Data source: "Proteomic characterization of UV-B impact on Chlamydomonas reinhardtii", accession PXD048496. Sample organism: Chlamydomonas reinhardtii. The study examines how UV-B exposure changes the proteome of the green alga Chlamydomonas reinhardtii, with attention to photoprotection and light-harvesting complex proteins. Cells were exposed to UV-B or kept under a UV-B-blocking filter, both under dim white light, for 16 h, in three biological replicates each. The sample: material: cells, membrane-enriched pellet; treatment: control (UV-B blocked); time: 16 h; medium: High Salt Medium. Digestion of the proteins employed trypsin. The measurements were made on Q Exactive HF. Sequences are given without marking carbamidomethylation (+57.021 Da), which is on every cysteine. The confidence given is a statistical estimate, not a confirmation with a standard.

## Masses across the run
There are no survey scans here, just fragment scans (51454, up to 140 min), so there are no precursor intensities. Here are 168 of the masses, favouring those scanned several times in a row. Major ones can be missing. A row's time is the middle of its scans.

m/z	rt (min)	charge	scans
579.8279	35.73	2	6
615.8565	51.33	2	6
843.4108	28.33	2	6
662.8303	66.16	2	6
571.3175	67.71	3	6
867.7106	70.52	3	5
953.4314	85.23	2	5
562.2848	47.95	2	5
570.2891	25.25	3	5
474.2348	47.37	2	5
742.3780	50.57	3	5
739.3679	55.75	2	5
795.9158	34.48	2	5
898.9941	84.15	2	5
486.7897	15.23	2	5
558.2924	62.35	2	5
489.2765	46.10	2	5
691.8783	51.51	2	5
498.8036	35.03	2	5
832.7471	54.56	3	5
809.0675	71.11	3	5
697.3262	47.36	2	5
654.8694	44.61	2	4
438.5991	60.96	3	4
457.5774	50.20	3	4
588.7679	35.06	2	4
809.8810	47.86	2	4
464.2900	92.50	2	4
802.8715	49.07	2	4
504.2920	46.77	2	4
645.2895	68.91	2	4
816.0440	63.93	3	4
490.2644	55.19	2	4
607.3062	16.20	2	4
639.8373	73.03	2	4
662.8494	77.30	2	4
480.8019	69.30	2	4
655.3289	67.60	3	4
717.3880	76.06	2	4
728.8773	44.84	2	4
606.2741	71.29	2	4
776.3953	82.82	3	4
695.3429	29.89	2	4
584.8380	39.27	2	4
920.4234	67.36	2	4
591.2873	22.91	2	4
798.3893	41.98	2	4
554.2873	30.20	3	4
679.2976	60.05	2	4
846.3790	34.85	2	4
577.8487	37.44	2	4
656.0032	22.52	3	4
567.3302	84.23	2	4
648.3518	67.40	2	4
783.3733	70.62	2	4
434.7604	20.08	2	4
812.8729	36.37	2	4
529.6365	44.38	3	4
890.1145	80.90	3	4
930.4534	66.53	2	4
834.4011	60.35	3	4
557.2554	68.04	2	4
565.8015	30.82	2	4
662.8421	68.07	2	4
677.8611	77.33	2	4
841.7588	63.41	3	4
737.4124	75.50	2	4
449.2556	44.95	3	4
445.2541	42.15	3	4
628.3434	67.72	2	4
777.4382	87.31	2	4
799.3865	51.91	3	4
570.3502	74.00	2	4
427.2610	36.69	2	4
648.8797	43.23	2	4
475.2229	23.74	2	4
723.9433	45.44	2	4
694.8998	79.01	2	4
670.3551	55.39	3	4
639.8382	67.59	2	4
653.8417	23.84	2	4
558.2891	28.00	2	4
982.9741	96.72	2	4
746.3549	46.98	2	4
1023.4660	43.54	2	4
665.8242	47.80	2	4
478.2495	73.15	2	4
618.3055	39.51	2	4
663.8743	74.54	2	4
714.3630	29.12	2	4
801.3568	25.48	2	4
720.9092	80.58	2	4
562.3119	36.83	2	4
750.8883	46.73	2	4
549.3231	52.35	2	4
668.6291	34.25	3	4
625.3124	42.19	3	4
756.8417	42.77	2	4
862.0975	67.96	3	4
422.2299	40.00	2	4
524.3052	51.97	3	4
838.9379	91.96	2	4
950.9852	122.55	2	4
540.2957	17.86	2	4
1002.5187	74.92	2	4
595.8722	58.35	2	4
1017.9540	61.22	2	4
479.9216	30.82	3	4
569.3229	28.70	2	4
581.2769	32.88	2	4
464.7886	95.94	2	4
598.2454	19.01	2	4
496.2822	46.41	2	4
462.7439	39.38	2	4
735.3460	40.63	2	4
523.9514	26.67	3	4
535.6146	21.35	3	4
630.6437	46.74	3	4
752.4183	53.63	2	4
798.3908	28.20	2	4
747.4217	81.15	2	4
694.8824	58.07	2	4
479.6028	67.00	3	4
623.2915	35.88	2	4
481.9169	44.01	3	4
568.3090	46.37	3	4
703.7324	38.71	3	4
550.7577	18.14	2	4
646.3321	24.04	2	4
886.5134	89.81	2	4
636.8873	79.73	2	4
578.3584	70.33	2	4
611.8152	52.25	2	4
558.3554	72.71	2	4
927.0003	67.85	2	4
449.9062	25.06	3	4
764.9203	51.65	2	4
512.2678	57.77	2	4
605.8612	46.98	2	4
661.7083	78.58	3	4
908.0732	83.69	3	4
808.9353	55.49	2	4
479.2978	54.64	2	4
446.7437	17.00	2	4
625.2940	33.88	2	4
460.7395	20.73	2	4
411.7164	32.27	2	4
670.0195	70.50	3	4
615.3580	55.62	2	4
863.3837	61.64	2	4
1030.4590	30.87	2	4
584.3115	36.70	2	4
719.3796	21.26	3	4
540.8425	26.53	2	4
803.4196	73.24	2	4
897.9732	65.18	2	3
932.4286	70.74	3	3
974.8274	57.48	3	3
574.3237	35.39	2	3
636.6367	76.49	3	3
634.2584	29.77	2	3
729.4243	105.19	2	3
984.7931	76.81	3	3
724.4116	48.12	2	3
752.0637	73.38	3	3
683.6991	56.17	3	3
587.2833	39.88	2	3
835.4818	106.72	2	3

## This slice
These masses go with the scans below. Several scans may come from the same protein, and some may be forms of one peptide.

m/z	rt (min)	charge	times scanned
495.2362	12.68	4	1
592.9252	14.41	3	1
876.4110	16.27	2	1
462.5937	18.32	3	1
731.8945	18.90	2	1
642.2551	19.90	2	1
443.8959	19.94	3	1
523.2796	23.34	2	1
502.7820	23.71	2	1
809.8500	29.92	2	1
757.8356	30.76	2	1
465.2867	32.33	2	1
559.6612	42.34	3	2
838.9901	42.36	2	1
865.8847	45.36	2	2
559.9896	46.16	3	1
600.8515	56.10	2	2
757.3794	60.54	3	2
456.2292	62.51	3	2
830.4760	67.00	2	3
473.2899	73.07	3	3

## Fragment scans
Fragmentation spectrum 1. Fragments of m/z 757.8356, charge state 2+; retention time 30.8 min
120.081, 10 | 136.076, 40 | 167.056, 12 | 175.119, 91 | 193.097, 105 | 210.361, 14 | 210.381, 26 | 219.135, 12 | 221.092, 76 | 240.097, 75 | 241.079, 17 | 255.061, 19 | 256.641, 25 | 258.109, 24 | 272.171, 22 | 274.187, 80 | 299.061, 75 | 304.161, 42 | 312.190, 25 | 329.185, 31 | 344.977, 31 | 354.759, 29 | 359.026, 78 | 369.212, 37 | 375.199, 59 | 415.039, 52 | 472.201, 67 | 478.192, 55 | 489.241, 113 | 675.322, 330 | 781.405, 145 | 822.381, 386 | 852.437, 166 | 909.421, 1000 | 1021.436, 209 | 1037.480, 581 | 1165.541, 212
Sequence: GYEQQSFWNAER
Reliability: 99%
Lower-ranked matches: nothing close
Explained peaks: {"y7": 909.421, "y8": 1037.480, "y6": 822.381, "y5": 675.322, "y9": 1165.541, "y4": 489.241, "a2": 193.097, "y1": 175.119, "b2": 221.092, "EQ-H2O internal": 240.097, "y3": 375.199, "b4": 478.192, "y2": 304.161, "imm. Y": 136.076, "EQ internal": 258.109, "imm. F": 120.081}

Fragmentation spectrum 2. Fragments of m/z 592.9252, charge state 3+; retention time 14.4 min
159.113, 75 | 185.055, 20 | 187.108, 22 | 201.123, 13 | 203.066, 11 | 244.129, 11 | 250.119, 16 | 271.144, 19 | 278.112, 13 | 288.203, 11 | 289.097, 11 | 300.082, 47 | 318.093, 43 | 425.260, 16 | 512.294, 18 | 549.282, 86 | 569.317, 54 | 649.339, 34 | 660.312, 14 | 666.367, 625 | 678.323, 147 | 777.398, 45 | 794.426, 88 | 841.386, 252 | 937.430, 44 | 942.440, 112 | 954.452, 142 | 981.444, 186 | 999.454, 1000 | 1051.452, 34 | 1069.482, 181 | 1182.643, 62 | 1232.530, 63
Sequence: DSDLNYDCQPGSHLR
Reliability: 99%
Lower-ranked matches: nothing close
Explained peaks: {"y6": 666.367, "y9": 1069.482, "y8": 954.452, "y7": 794.426, "y5": 569.317, "b3-H2O": 300.082, "y7-NH3": 777.398, "y8-NH3": 937.430, "b3": 318.093, "y6-NH3": 649.339, "b2-H2O": 185.055, "y4": 512.294, "NY-CO internal": 250.119, "y3": 425.260, "NY internal": 278.112, "y2": 288.203, "CQ internal": 289.097, "b2": 203.066}

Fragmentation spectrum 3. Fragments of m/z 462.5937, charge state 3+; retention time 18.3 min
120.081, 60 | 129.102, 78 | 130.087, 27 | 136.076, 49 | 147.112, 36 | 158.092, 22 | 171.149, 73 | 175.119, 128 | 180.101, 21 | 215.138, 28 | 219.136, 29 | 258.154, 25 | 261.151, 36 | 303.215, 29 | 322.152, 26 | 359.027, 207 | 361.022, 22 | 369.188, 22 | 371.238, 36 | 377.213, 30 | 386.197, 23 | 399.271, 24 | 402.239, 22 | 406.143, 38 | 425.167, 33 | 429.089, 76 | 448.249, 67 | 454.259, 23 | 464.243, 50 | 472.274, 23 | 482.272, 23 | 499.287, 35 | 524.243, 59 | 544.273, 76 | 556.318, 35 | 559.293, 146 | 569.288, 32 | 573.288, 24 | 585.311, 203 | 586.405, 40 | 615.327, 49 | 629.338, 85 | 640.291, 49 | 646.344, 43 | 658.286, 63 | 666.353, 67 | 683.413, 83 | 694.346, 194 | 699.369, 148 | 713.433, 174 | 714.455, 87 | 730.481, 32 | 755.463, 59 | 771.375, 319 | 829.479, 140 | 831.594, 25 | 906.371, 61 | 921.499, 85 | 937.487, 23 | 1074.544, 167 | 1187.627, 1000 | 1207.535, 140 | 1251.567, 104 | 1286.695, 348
Sequence: VVLFRPDQNAAR
Reliability: 99%
Lower-ranked matches: nothing close
Explained peaks: {"y10": 1187.627, "y11": 1286.695, "y7": 771.375, "y10-H2O++": 585.311, "y9": 1074.544, "y5": 559.293, "y1": 175.119, "a2": 171.149, "imm. F": 120.081, "y8++": 464.243, "RPD internal": 369.188, "y1-NH3": 158.092}

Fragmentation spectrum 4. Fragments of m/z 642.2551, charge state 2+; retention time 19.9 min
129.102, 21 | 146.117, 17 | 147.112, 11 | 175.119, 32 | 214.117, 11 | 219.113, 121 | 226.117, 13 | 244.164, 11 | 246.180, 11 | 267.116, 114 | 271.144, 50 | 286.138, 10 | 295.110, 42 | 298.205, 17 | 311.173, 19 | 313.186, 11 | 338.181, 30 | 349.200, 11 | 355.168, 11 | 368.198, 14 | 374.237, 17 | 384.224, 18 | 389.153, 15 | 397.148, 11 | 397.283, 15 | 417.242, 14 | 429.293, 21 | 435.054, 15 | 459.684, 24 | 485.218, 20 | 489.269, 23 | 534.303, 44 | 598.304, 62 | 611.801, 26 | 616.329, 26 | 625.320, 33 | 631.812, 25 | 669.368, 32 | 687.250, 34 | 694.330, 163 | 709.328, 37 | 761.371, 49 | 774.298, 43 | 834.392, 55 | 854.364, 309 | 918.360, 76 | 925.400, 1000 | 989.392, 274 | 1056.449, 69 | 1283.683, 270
Sequence: YMACCLM[Oxidation]YR
Reliability: 99%
Lower-ranked matches: nothing close
Explained peaks: {"y7-CH4SO": 925.400, "y6-CH4SO": 854.364, "y7": 989.392, "y5-CH4SO": 694.330, "a2": 267.116, "y6": 918.360, "y4": 598.304, "y4-CH4SO": 534.303, "b2": 295.110, "y1": 175.119, "y2": 338.181, "y6++": 459.684, "y3": 485.218}

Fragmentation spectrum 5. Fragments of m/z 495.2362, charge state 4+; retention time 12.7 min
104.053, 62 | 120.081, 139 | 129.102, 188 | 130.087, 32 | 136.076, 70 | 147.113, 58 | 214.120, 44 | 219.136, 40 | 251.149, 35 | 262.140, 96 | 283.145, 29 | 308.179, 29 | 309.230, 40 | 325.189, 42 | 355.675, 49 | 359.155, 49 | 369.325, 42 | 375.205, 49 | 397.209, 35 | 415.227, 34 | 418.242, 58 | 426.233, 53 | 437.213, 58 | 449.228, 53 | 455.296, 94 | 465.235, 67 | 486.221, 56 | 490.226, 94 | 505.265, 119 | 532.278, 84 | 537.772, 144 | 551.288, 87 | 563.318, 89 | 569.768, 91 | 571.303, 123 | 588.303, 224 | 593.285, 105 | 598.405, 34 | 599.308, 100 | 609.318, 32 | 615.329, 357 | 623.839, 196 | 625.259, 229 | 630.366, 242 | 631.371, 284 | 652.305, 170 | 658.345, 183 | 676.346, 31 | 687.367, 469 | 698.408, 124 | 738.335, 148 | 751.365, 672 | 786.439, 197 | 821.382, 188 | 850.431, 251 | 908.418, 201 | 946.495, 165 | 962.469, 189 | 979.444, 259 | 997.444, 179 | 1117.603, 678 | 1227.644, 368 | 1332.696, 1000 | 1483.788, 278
Sequence: MATEHGEITSAVVM[Oxidation]KDDK
Reliability: 90%
Lower-ranked matches: nothing close
Explained peaks: {"y6": 751.365, "y6-CH4SO": 687.367, "y7": 850.431, "y5-CH4SO": 588.303, "y7-CH4SO": 786.439, "y1-H2O": 129.102, "y5": 652.305, "y4": 505.265, "y2": 262.140, "imm. M": 104.053, "y1": 147.113, "y3-H2O": 359.155, "y1-NH3": 130.087, "y12++": 676.346}

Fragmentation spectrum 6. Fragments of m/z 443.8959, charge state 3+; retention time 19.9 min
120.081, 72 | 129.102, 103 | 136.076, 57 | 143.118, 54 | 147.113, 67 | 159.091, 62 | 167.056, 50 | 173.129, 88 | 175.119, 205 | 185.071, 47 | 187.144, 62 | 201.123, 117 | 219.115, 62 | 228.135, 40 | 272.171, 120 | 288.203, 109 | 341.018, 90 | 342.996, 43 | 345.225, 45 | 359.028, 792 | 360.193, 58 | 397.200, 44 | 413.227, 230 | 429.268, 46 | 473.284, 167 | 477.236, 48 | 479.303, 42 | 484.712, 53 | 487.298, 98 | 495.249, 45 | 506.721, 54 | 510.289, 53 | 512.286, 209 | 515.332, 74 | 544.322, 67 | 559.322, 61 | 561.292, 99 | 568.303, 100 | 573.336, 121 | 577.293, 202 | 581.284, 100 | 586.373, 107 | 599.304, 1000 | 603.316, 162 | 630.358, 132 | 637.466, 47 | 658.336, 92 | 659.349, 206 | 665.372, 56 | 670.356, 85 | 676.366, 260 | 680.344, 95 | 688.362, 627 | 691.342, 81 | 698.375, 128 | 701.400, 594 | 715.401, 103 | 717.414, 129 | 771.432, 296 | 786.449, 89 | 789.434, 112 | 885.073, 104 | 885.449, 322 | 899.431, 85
Sequence: M[Oxidation]VLANSVWTHR
Reliability: 99%
Lower-ranked matches: nothing close
Explained peaks: {"y4": 599.304, "y3": 413.227, "y1": 175.119, "y5": 698.375, "y4-H2O": 581.284, "y7": 899.431, "imm. W": 159.091, "a2": 219.115, "b3": 360.193, "y8-NH3++": 477.236}

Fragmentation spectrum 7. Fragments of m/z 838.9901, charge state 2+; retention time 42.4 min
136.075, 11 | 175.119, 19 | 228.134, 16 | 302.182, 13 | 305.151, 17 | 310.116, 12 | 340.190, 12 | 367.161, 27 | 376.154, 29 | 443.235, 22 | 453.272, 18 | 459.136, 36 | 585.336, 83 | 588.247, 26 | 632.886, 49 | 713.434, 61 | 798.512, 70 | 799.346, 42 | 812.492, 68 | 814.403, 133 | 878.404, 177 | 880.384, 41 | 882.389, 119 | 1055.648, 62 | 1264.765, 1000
Sequence: LNGQPLELVKPEALR
Reliability: 90%
Lower-ranked matches: nothing close
Explained peaks: {"y11": 1264.765, "y5": 585.336, "y7": 812.492, "y6": 713.434, "y11++": 632.886, "y1": 175.119, "PLEL internal": 453.272, "b2": 228.134, "PLE internal": 340.190}

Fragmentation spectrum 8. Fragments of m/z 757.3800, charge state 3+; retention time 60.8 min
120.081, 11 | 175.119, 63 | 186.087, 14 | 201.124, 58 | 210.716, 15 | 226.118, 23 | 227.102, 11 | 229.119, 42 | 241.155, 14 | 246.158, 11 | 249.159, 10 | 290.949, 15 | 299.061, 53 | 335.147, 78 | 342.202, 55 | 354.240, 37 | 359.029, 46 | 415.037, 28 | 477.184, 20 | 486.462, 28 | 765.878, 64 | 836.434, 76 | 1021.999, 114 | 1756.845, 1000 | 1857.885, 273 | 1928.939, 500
Sequence: DILATPEVPRPSLTWSGDCR
Reliability: 90%
Lower-ranked matches: nothing close
Explained peaks: {"y15": 1756.845, "y17": 1928.939, "y16": 1857.885, "y2": 335.147, "y13++": 765.878, "y1": 175.119, "a2": 201.124, "b3": 342.202, "b2": 229.119, "PE internal": 227.102}

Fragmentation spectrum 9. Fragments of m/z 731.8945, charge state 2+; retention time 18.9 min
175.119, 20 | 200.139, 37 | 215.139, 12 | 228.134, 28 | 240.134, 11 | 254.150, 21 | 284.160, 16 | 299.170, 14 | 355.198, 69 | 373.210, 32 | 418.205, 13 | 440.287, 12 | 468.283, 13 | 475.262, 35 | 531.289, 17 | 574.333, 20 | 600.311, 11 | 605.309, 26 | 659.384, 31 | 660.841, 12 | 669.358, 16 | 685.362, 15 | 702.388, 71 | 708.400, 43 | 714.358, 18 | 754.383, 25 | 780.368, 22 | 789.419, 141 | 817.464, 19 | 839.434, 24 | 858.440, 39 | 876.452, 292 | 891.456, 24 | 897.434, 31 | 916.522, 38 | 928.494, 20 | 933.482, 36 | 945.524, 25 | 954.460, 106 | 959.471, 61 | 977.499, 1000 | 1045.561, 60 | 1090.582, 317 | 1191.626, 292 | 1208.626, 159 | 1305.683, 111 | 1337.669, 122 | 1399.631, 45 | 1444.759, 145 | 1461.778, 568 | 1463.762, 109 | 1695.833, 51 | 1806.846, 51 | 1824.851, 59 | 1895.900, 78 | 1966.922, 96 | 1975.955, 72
Sequence: ASLTITSSQVTAQR
Reliability: 99%
Lower-ranked matches: nothing close
Explained peaks: {"y9": 977.499, "y10": 1090.582, "y11": 1191.626, "y8": 876.452, "y7": 789.419, "y6": 702.388, "b4-H2O": 355.198, "y8-H2O": 858.440, "QV-CO internal": 200.139, "y4": 475.262, "b4": 373.210, "QV internal": 228.134, "b3-H2O": 254.150, "y5": 574.333, "y1": 175.119, "y6-NH3": 685.362, "b5-H2O": 468.283, "LT internal": 215.139}

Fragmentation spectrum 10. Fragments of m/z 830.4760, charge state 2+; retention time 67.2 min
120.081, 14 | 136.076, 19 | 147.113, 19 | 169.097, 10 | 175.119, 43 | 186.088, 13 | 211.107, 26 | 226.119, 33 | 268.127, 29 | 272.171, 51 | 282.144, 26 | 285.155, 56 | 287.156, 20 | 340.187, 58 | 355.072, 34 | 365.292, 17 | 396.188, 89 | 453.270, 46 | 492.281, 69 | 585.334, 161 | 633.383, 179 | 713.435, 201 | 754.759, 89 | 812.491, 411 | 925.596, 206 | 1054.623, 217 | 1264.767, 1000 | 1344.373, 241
Sequence: LN[Ammonia-loss]GQPLELVKPEALR
Reliability: 35%
Lower-ranked matches: LNGQ[Ammonia-loss]PLELVKPEALR (prob. 35%)
Explained peaks, taking the likeliest candidate: {"y11": 1264.767, "y7": 812.491, "y9": 1054.623, "y8": 925.596, "y6": 713.435, "y5": 585.334, "b4": 396.188, "PLE internal": 340.187, "PLEL internal": 453.270, "y1": 175.119, "QP internal": 226.119, "b3": 268.127, "b2": 211.107, "GQ internal": 186.088}

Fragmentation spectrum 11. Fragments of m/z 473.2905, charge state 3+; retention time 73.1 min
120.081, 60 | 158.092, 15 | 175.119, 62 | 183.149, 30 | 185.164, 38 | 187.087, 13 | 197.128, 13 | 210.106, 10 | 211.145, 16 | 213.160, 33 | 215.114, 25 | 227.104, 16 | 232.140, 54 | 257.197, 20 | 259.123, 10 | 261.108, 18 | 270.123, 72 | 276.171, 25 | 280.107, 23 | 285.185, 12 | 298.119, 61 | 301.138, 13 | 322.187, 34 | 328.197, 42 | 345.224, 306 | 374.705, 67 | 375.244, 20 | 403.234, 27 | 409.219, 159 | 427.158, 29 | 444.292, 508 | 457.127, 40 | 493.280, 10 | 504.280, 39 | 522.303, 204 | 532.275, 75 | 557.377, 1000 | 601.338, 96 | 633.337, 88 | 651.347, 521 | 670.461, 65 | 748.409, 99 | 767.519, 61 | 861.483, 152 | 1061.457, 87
Sequence: FKVFEPILVIGR
Reliability: 99%
Lower-ranked matches: nothing close
Explained peaks: {"y5": 557.377, "b5": 651.347, "y4": 444.292, "y3": 345.224, "b4": 522.303, "b7": 861.483, "b6": 748.409, "b5-H2O": 633.337, "b6++": 374.705, "y6": 670.461, "y1": 175.119, "y7": 767.519, "imm. F": 120.081, "y2": 232.140, "y3-NH3": 328.197, "KVFE internal": 504.280, "LV-CO internal": 185.164, "LV internal": 213.160, "PI-CO internal": 183.149, "y2-NH3": 215.114, "b2": 276.171, "EP internal": 227.104, "PI internal": 211.145, "y1-NH3": 158.092}

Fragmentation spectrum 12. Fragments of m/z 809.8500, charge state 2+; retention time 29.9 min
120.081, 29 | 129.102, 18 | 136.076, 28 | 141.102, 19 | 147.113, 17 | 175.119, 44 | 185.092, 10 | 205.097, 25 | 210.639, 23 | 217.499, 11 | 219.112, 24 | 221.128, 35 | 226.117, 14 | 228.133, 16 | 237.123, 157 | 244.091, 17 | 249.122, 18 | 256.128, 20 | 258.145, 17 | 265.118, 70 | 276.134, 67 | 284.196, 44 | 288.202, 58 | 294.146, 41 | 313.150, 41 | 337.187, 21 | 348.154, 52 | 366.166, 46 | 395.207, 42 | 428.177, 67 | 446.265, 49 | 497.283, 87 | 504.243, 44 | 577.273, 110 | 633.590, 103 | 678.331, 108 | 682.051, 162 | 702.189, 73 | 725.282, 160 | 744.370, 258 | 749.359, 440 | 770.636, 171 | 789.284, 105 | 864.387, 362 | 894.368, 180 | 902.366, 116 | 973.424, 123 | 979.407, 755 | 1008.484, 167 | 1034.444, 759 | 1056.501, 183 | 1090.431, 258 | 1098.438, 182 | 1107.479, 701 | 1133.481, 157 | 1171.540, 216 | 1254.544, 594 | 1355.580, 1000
Sequence: APSGADFALGCDYM[Oxidation]K
Reliability: 90%
Lower-ranked matches: nothing close
Explained peaks: {"y8": 973.424, "y7": 902.366, "y6": 789.284, "y2": 294.146, "b4": 313.150, "imm. F": 120.081, "imm. Y": 136.076, "b3": 256.128, "a2": 141.102, "y1-H2O": 129.102, "y1": 147.113, "a3": 228.133}

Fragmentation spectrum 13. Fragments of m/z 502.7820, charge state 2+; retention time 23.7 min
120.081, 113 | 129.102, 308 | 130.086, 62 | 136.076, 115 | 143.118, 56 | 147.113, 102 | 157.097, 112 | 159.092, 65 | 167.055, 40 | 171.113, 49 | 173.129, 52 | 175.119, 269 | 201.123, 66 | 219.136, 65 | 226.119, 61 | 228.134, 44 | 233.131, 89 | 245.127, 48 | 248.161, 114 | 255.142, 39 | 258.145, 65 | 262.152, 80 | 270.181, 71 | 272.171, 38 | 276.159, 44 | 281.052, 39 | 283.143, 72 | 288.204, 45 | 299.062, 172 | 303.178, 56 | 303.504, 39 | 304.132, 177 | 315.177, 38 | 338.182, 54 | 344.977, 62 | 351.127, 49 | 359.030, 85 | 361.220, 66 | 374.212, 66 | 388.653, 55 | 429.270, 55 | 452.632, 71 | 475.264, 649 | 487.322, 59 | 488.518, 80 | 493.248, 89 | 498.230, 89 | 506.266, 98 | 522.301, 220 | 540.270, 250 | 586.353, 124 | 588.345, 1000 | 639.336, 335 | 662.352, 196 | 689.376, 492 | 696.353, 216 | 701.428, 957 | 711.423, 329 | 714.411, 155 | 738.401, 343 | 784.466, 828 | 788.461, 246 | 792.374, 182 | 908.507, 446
Sequence: GVM[Oxidation]LINVSR
Reliability: 99%
Lower-ranked matches: nothing close
Explained peaks: {"y5": 588.345, "y6": 701.428, "y7-CH4SO": 784.466, "y4": 475.264, "a2": 129.102, "y1": 175.119, "b3": 304.132, "b2": 157.097, "y2": 262.152, "y3": 361.220, "M[Oxidation]LI internal": 374.212, "y2-NH3": 245.127}

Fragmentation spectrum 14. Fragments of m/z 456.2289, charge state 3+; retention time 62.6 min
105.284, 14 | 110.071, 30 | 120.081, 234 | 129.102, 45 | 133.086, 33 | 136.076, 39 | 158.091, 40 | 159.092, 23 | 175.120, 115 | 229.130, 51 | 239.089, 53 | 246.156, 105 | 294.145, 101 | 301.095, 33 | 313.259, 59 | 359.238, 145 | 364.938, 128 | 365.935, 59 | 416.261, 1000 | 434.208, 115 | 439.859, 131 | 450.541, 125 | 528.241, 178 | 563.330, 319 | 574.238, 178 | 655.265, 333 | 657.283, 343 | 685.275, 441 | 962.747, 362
Sequence: GELKTCDFGLAR
Reliability: 90%
Lower-ranked matches: nothing close
Explained peaks: {"y4": 416.261, "y5": 563.330, "imm. F": 120.081, "y3": 359.238, "y1": 175.120, "y2": 246.156, "y2-NH3": 229.130, "y1-NH3": 158.091}

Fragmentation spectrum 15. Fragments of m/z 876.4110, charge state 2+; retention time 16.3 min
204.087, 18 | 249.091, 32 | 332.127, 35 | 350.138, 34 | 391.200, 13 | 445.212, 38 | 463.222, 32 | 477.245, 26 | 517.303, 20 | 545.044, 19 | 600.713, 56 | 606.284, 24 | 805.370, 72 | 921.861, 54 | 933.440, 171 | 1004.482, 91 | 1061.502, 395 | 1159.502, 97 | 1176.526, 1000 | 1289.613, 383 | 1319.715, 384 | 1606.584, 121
Sequence: TM[Oxidation]TLLN[Deamidated]GAGAGAAEGSASR
Reliability: 99%
Lower-ranked matches: nothing close
Explained peaks: {"y14": 1176.526, "y13": 1061.502, "y15": 1289.613, "y11": 933.440, "y14-NH3": 1159.502, "b11": 1004.482, "y9": 805.370, "b4-H2O": 445.212, "b3-H2O": 332.127, "b3": 350.138, "b2": 249.091, "b4": 463.222, "y5": 477.245, "y6": 606.284}

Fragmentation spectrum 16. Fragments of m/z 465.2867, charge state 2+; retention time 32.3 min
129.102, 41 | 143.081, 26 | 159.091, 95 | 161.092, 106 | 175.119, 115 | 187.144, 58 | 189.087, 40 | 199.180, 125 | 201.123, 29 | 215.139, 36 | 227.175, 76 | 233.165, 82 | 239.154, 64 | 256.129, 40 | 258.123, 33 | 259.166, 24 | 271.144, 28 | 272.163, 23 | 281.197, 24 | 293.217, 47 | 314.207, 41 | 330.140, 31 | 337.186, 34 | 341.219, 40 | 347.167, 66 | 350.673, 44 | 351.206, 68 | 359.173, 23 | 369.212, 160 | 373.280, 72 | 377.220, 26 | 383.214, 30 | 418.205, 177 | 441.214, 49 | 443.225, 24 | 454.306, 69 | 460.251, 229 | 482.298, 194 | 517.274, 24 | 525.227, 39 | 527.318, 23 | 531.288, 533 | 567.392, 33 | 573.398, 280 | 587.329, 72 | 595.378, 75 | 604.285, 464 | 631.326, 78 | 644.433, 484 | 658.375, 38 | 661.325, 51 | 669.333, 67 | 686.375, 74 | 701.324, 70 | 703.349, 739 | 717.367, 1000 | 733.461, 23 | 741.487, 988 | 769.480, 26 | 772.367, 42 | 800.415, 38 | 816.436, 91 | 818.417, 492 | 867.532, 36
Sequence: TSPASILLK
Reliability: 98%
Lower-ranked matches: nothing close
Explained peaks: {"y7": 741.487, "y6": 644.433, "y5": 573.398, "PASIL internal": 482.298, "PASI internal": 369.212, "a2": 161.092, "PASILL internal": 595.378, "y3": 373.280, "y1-H2O": 129.102, "y6-NH3++": 314.207, "SPA internal": 256.129, "b2": 189.087}
Probably mixed in: ITWAIGDR, charge 2, m/z 466.25; its peaks: y1 175.119, b2 215.139, y3 347.167, y4 460.251, y5 531.288, y6 717.367, y7 818.417

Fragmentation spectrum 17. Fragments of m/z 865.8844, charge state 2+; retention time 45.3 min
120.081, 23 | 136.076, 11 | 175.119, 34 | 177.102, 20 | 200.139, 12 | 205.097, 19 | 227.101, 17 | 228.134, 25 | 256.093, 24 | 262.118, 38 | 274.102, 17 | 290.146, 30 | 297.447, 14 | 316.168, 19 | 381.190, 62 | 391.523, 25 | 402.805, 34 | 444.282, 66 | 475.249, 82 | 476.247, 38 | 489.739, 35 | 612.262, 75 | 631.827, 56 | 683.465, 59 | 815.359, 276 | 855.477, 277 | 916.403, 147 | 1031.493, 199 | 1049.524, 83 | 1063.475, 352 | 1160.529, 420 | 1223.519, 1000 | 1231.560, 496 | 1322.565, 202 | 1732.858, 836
Sequence: GFGFVCFTSHDEATR
Reliability: 99%
Lower-ranked matches: nothing close
Explained peaks: {"y10": 1223.519, "y9": 1063.475, "b7": 815.359, "y11": 1322.565, "b8": 916.403, "y10++": 612.262, "b3": 262.118, "y4": 476.247, "y1": 175.119, "imm. F": 120.081, "a2": 177.102, "b2": 205.097}

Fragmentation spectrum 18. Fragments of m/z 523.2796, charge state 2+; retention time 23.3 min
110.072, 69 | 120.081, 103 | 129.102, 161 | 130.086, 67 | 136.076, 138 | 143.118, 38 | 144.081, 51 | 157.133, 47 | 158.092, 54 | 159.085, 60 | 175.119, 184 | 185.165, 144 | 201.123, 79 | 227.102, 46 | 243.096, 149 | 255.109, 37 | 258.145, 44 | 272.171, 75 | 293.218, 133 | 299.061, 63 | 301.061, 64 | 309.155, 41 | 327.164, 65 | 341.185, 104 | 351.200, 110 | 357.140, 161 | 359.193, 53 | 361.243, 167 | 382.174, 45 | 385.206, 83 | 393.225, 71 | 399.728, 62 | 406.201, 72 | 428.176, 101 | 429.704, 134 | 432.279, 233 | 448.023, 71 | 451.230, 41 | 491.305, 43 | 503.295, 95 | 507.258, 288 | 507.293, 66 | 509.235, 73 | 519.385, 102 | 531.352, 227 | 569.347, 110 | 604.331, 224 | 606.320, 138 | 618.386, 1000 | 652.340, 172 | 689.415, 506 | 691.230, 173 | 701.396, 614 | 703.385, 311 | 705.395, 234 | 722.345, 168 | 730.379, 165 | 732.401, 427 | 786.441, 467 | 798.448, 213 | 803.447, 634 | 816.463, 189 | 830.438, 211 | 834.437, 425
Sequence: [Formyl]-DVNASVATIK
Reliability: 85%
Lower-ranked matches: nothing close
Explained peaks: {"y6": 618.386, "y7": 689.415, "y8-NH3": 786.441, "y4": 432.279, "y5": 531.352, "y3": 361.243, "b3": 357.140, "y1-H2O": 129.102, "b2": 243.096, "b4": 428.176, "y8-H2O++": 393.225, "y1-NH3": 130.086, "SVAT internal": 359.193, "ASV internal": 258.145}

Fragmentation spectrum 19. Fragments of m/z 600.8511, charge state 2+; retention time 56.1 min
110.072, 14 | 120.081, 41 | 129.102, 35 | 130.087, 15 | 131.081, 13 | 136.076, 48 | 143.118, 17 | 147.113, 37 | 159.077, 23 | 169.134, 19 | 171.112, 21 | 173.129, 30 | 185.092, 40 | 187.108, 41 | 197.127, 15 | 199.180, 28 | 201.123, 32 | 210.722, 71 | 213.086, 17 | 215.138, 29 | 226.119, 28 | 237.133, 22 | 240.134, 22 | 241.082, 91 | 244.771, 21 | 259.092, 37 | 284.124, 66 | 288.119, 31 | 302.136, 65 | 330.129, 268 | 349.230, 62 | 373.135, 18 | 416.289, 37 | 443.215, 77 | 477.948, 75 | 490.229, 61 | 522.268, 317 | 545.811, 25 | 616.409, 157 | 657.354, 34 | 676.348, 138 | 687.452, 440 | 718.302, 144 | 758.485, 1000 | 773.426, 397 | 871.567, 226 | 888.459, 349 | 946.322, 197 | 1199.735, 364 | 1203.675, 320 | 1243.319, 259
Sequence: [Acetyl]-TDALAASLLRK
Reliability: 99%
Lower-ranked matches: nothing close
Explained peaks: {"y7": 758.485, "y6": 687.452, "b3": 330.129, "y8": 871.567, "y5": 616.409, "b2-H2O": 241.082, "b4": 443.215, "a3": 302.136, "y1": 147.113, "b2": 259.092, "y1-H2O": 129.102, "SL internal": 201.123, "SL-CO internal": 173.129, "AS internal": 159.077, "y1-NH3": 130.087, "AS-CO internal": 131.081}

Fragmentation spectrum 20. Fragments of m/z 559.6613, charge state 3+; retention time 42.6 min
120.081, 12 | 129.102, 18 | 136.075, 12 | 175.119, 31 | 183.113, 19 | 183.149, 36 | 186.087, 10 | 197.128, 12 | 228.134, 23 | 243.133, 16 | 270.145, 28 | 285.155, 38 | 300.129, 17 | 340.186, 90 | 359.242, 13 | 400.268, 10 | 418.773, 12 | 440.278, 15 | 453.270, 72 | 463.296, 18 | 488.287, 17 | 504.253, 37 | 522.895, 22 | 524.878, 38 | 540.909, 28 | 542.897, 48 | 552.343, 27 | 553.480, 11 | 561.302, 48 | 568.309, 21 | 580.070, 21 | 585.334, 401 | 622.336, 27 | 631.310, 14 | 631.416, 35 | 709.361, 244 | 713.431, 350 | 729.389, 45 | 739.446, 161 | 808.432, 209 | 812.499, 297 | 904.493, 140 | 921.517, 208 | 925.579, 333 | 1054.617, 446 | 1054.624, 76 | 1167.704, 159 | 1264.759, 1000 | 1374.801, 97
Same neutral mass as scan 7, in a different charge state and at about the same time. The peaks in common include that scan's b2, y1, y5, y6, y7 and y11.
Sequence: LNGQPLELVKPEALR
Reliability: 99%
Lower-ranked matches: nothing close
Explained peaks: {"y11": 1264.759, "y5": 585.334, "y6": 713.431, "y8": 925.579, "y7": 812.499, "y10": 1167.704, "y12-H2O": 1374.801, "PLE internal": 340.186, "y9": 1054.624, "PLEL internal": 453.270, "b3": 285.155, "y1": 175.119, "b2": 228.134, "y5-NH3": 568.309, "y8++": 463.296, "NGQ internal": 300.129, "y4": 488.287, "LE internal": 243.133, "y3": 359.242, "GQ internal": 186.087}

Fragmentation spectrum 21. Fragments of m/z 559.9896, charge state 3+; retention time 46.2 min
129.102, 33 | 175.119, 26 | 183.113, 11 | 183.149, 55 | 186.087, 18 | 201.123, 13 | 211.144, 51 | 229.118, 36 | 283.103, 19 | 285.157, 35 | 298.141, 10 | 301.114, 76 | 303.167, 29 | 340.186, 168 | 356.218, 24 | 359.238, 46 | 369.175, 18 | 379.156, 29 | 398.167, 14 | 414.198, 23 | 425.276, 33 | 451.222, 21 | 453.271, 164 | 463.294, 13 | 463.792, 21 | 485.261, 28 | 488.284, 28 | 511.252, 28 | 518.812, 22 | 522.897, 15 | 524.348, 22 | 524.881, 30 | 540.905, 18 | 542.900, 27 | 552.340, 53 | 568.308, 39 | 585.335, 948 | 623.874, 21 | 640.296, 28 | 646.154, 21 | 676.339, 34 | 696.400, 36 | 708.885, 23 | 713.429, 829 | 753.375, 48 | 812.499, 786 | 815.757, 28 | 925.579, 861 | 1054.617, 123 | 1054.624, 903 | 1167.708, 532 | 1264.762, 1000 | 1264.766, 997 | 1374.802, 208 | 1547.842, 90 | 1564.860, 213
Against scan 7, the neutral mass is about 0.98 Da heavier. The peaks in common include scan 7's y1, y5, y6, y7 and y11. Moved by the same mass: scan 7's b2 to 229.118.
Sequence: LN[Deamidated]GQPLELVKPEALR
Reliability: 98%
Lower-ranked matches: nothing close
Explained peaks: {"y11": 1264.762, "y5": 585.335, "y9": 1054.624, "y8": 925.579, "y6": 713.429, "y7": 812.499, "y10": 1167.708, "y14": 1564.860, "y12-H2O": 1374.802, "PLE internal": 340.186, "PLEL internal": 453.271, "y14-NH3": 1547.842, "N[Deamidated]GQ internal": 301.114, "PL-CO internal": 183.149, "PLELV internal": 552.340, "PL internal": 211.144, "b7": 753.375, "y3": 359.238, "y5-NH3": 568.308, "b2": 229.118, "y6-NH3": 696.400, "b5": 511.252, "y4": 488.284, "y1": 175.119, "LEL internal": 356.218, "b4": 414.198, "y9-H2O++": 518.812, "y11-H2O++": 623.874, "GQ internal": 186.087, "N[Deamidated]GQP internal": 398.167, "a2": 201.123, "y8++": 463.294, "PEA internal": 298.141}

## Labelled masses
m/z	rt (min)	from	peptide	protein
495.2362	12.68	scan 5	MATEHGEITSAVVM[Oxidation]KDDK	Polyadenylate-binding protein (A0A2K3E7A5)
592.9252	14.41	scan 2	DSDLNYDCQPGSHLR	Uncharacterized protein (A0A2K3CXM6)
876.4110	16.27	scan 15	TM[Oxidation]TLLN[Deamidated]GAGAGAAEGSASR	Serpin domain-containing protein (A0A2K3CV60)
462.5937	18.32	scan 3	VVLFRPDQNAAR	Branched-chain-amino-acid aminotransferase (A0A2K3DS60)
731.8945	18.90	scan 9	ASLTITSSQVTAQR	Uncharacterized protein (A0A2K3CXM6)
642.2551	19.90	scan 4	YMACCLM[Oxidation]YR	TUBA1 (or a close relative)
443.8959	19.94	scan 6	M[Oxidation]VLANSVWTHR	Serpin domain-containing protein (A0A2K3CV60)
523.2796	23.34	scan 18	[Formyl]-DVNASVATIK	TUBA1 (or a close relative)
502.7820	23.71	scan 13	GVM[Oxidation]LINVSR	Putative D-lactate dehydrogenase (B0LUZ5)
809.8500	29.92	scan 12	APSGADFALGCDYM[Oxidation]K	Uncharacterized protein (A0A2K3CXM6)
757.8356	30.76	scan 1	GYEQQSFWNAER	Uncharacterized protein (A0A2K3CXM6)
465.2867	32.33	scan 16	TSPASILLK	Large ribosomal subunit protein uL11c (A8ICE4)
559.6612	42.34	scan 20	LNGQPLELVKPEALR	Small ribosomal subunit protein uS9c (A8HSU7)
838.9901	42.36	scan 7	LNGQPLELVKPEALR	Small ribosomal subunit protein uS9c (A8HSU7)
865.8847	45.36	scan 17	GFGFVCFTSHDEATR	Polyadenylate-binding protein (A0A2K3E7A5)
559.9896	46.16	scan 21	LN[Deamidated]GQPLELVKPEALR	Small ribosomal subunit protein uS9c (A8HSU7)
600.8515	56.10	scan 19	[Acetyl]-TDALAASLLRK	E2 ubiquitin-conjugating enzyme (A8IYA3)
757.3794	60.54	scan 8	DILATPEVPRPSLTWSGDCR	Uncharacterized protein (A0A2K3CXM6)
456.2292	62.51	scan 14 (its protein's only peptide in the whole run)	GELKTCDFGLAR	Protein kinase domain-containing protein (A0A2K3DLM8) (rests on one peptide)
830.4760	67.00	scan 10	LN[Ammonia-loss]GQPLELVKPEALR (only a guess)	Small ribosomal subunit protein uS9c (A8HSU7), if the peptide is right
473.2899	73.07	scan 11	FKVFEPILVIGR	Small ribosomal subunit protein uS9c (A8HSU7)

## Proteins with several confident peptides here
- Scans 1, 2, 8, 9 and 12: 5 peptides of Uncharacterized protein (CHLRE_14g616700v5, A0A2K3CXM6). These scans cover residues 362-395, 454-465, 563-577 and 914-928 of its 964 residues.
- Scans 4 and 18: 2 peptides of Tubulin alpha-1 chain (TUBA1, P09204). These scans cover residues 312-320 and 327-336 of its 451 residues. Each could also come from a close relative.
- Scans 5 and 17: 2 peptides of Polyadenylate-binding protein (CHLRE_01g039300v5, A0A2K3E7A5). These scans cover residues 222-239 and 347-361 of its 657 residues.
- Scans 6 and 15: 2 peptides of Serpin domain-containing protein (CHLRE_16g679550v5, A0A2K3CV60). These scans cover residues 94-123 of its 332 residues.
- Scans 7, 11, 20 and 21: 2 peptides of Small ribosomal subunit protein uS9c (CHLRE_13g573351v5, A8HSU7). These scans cover residues 30-56 of its 142 residues. Scan 10 may belong here too.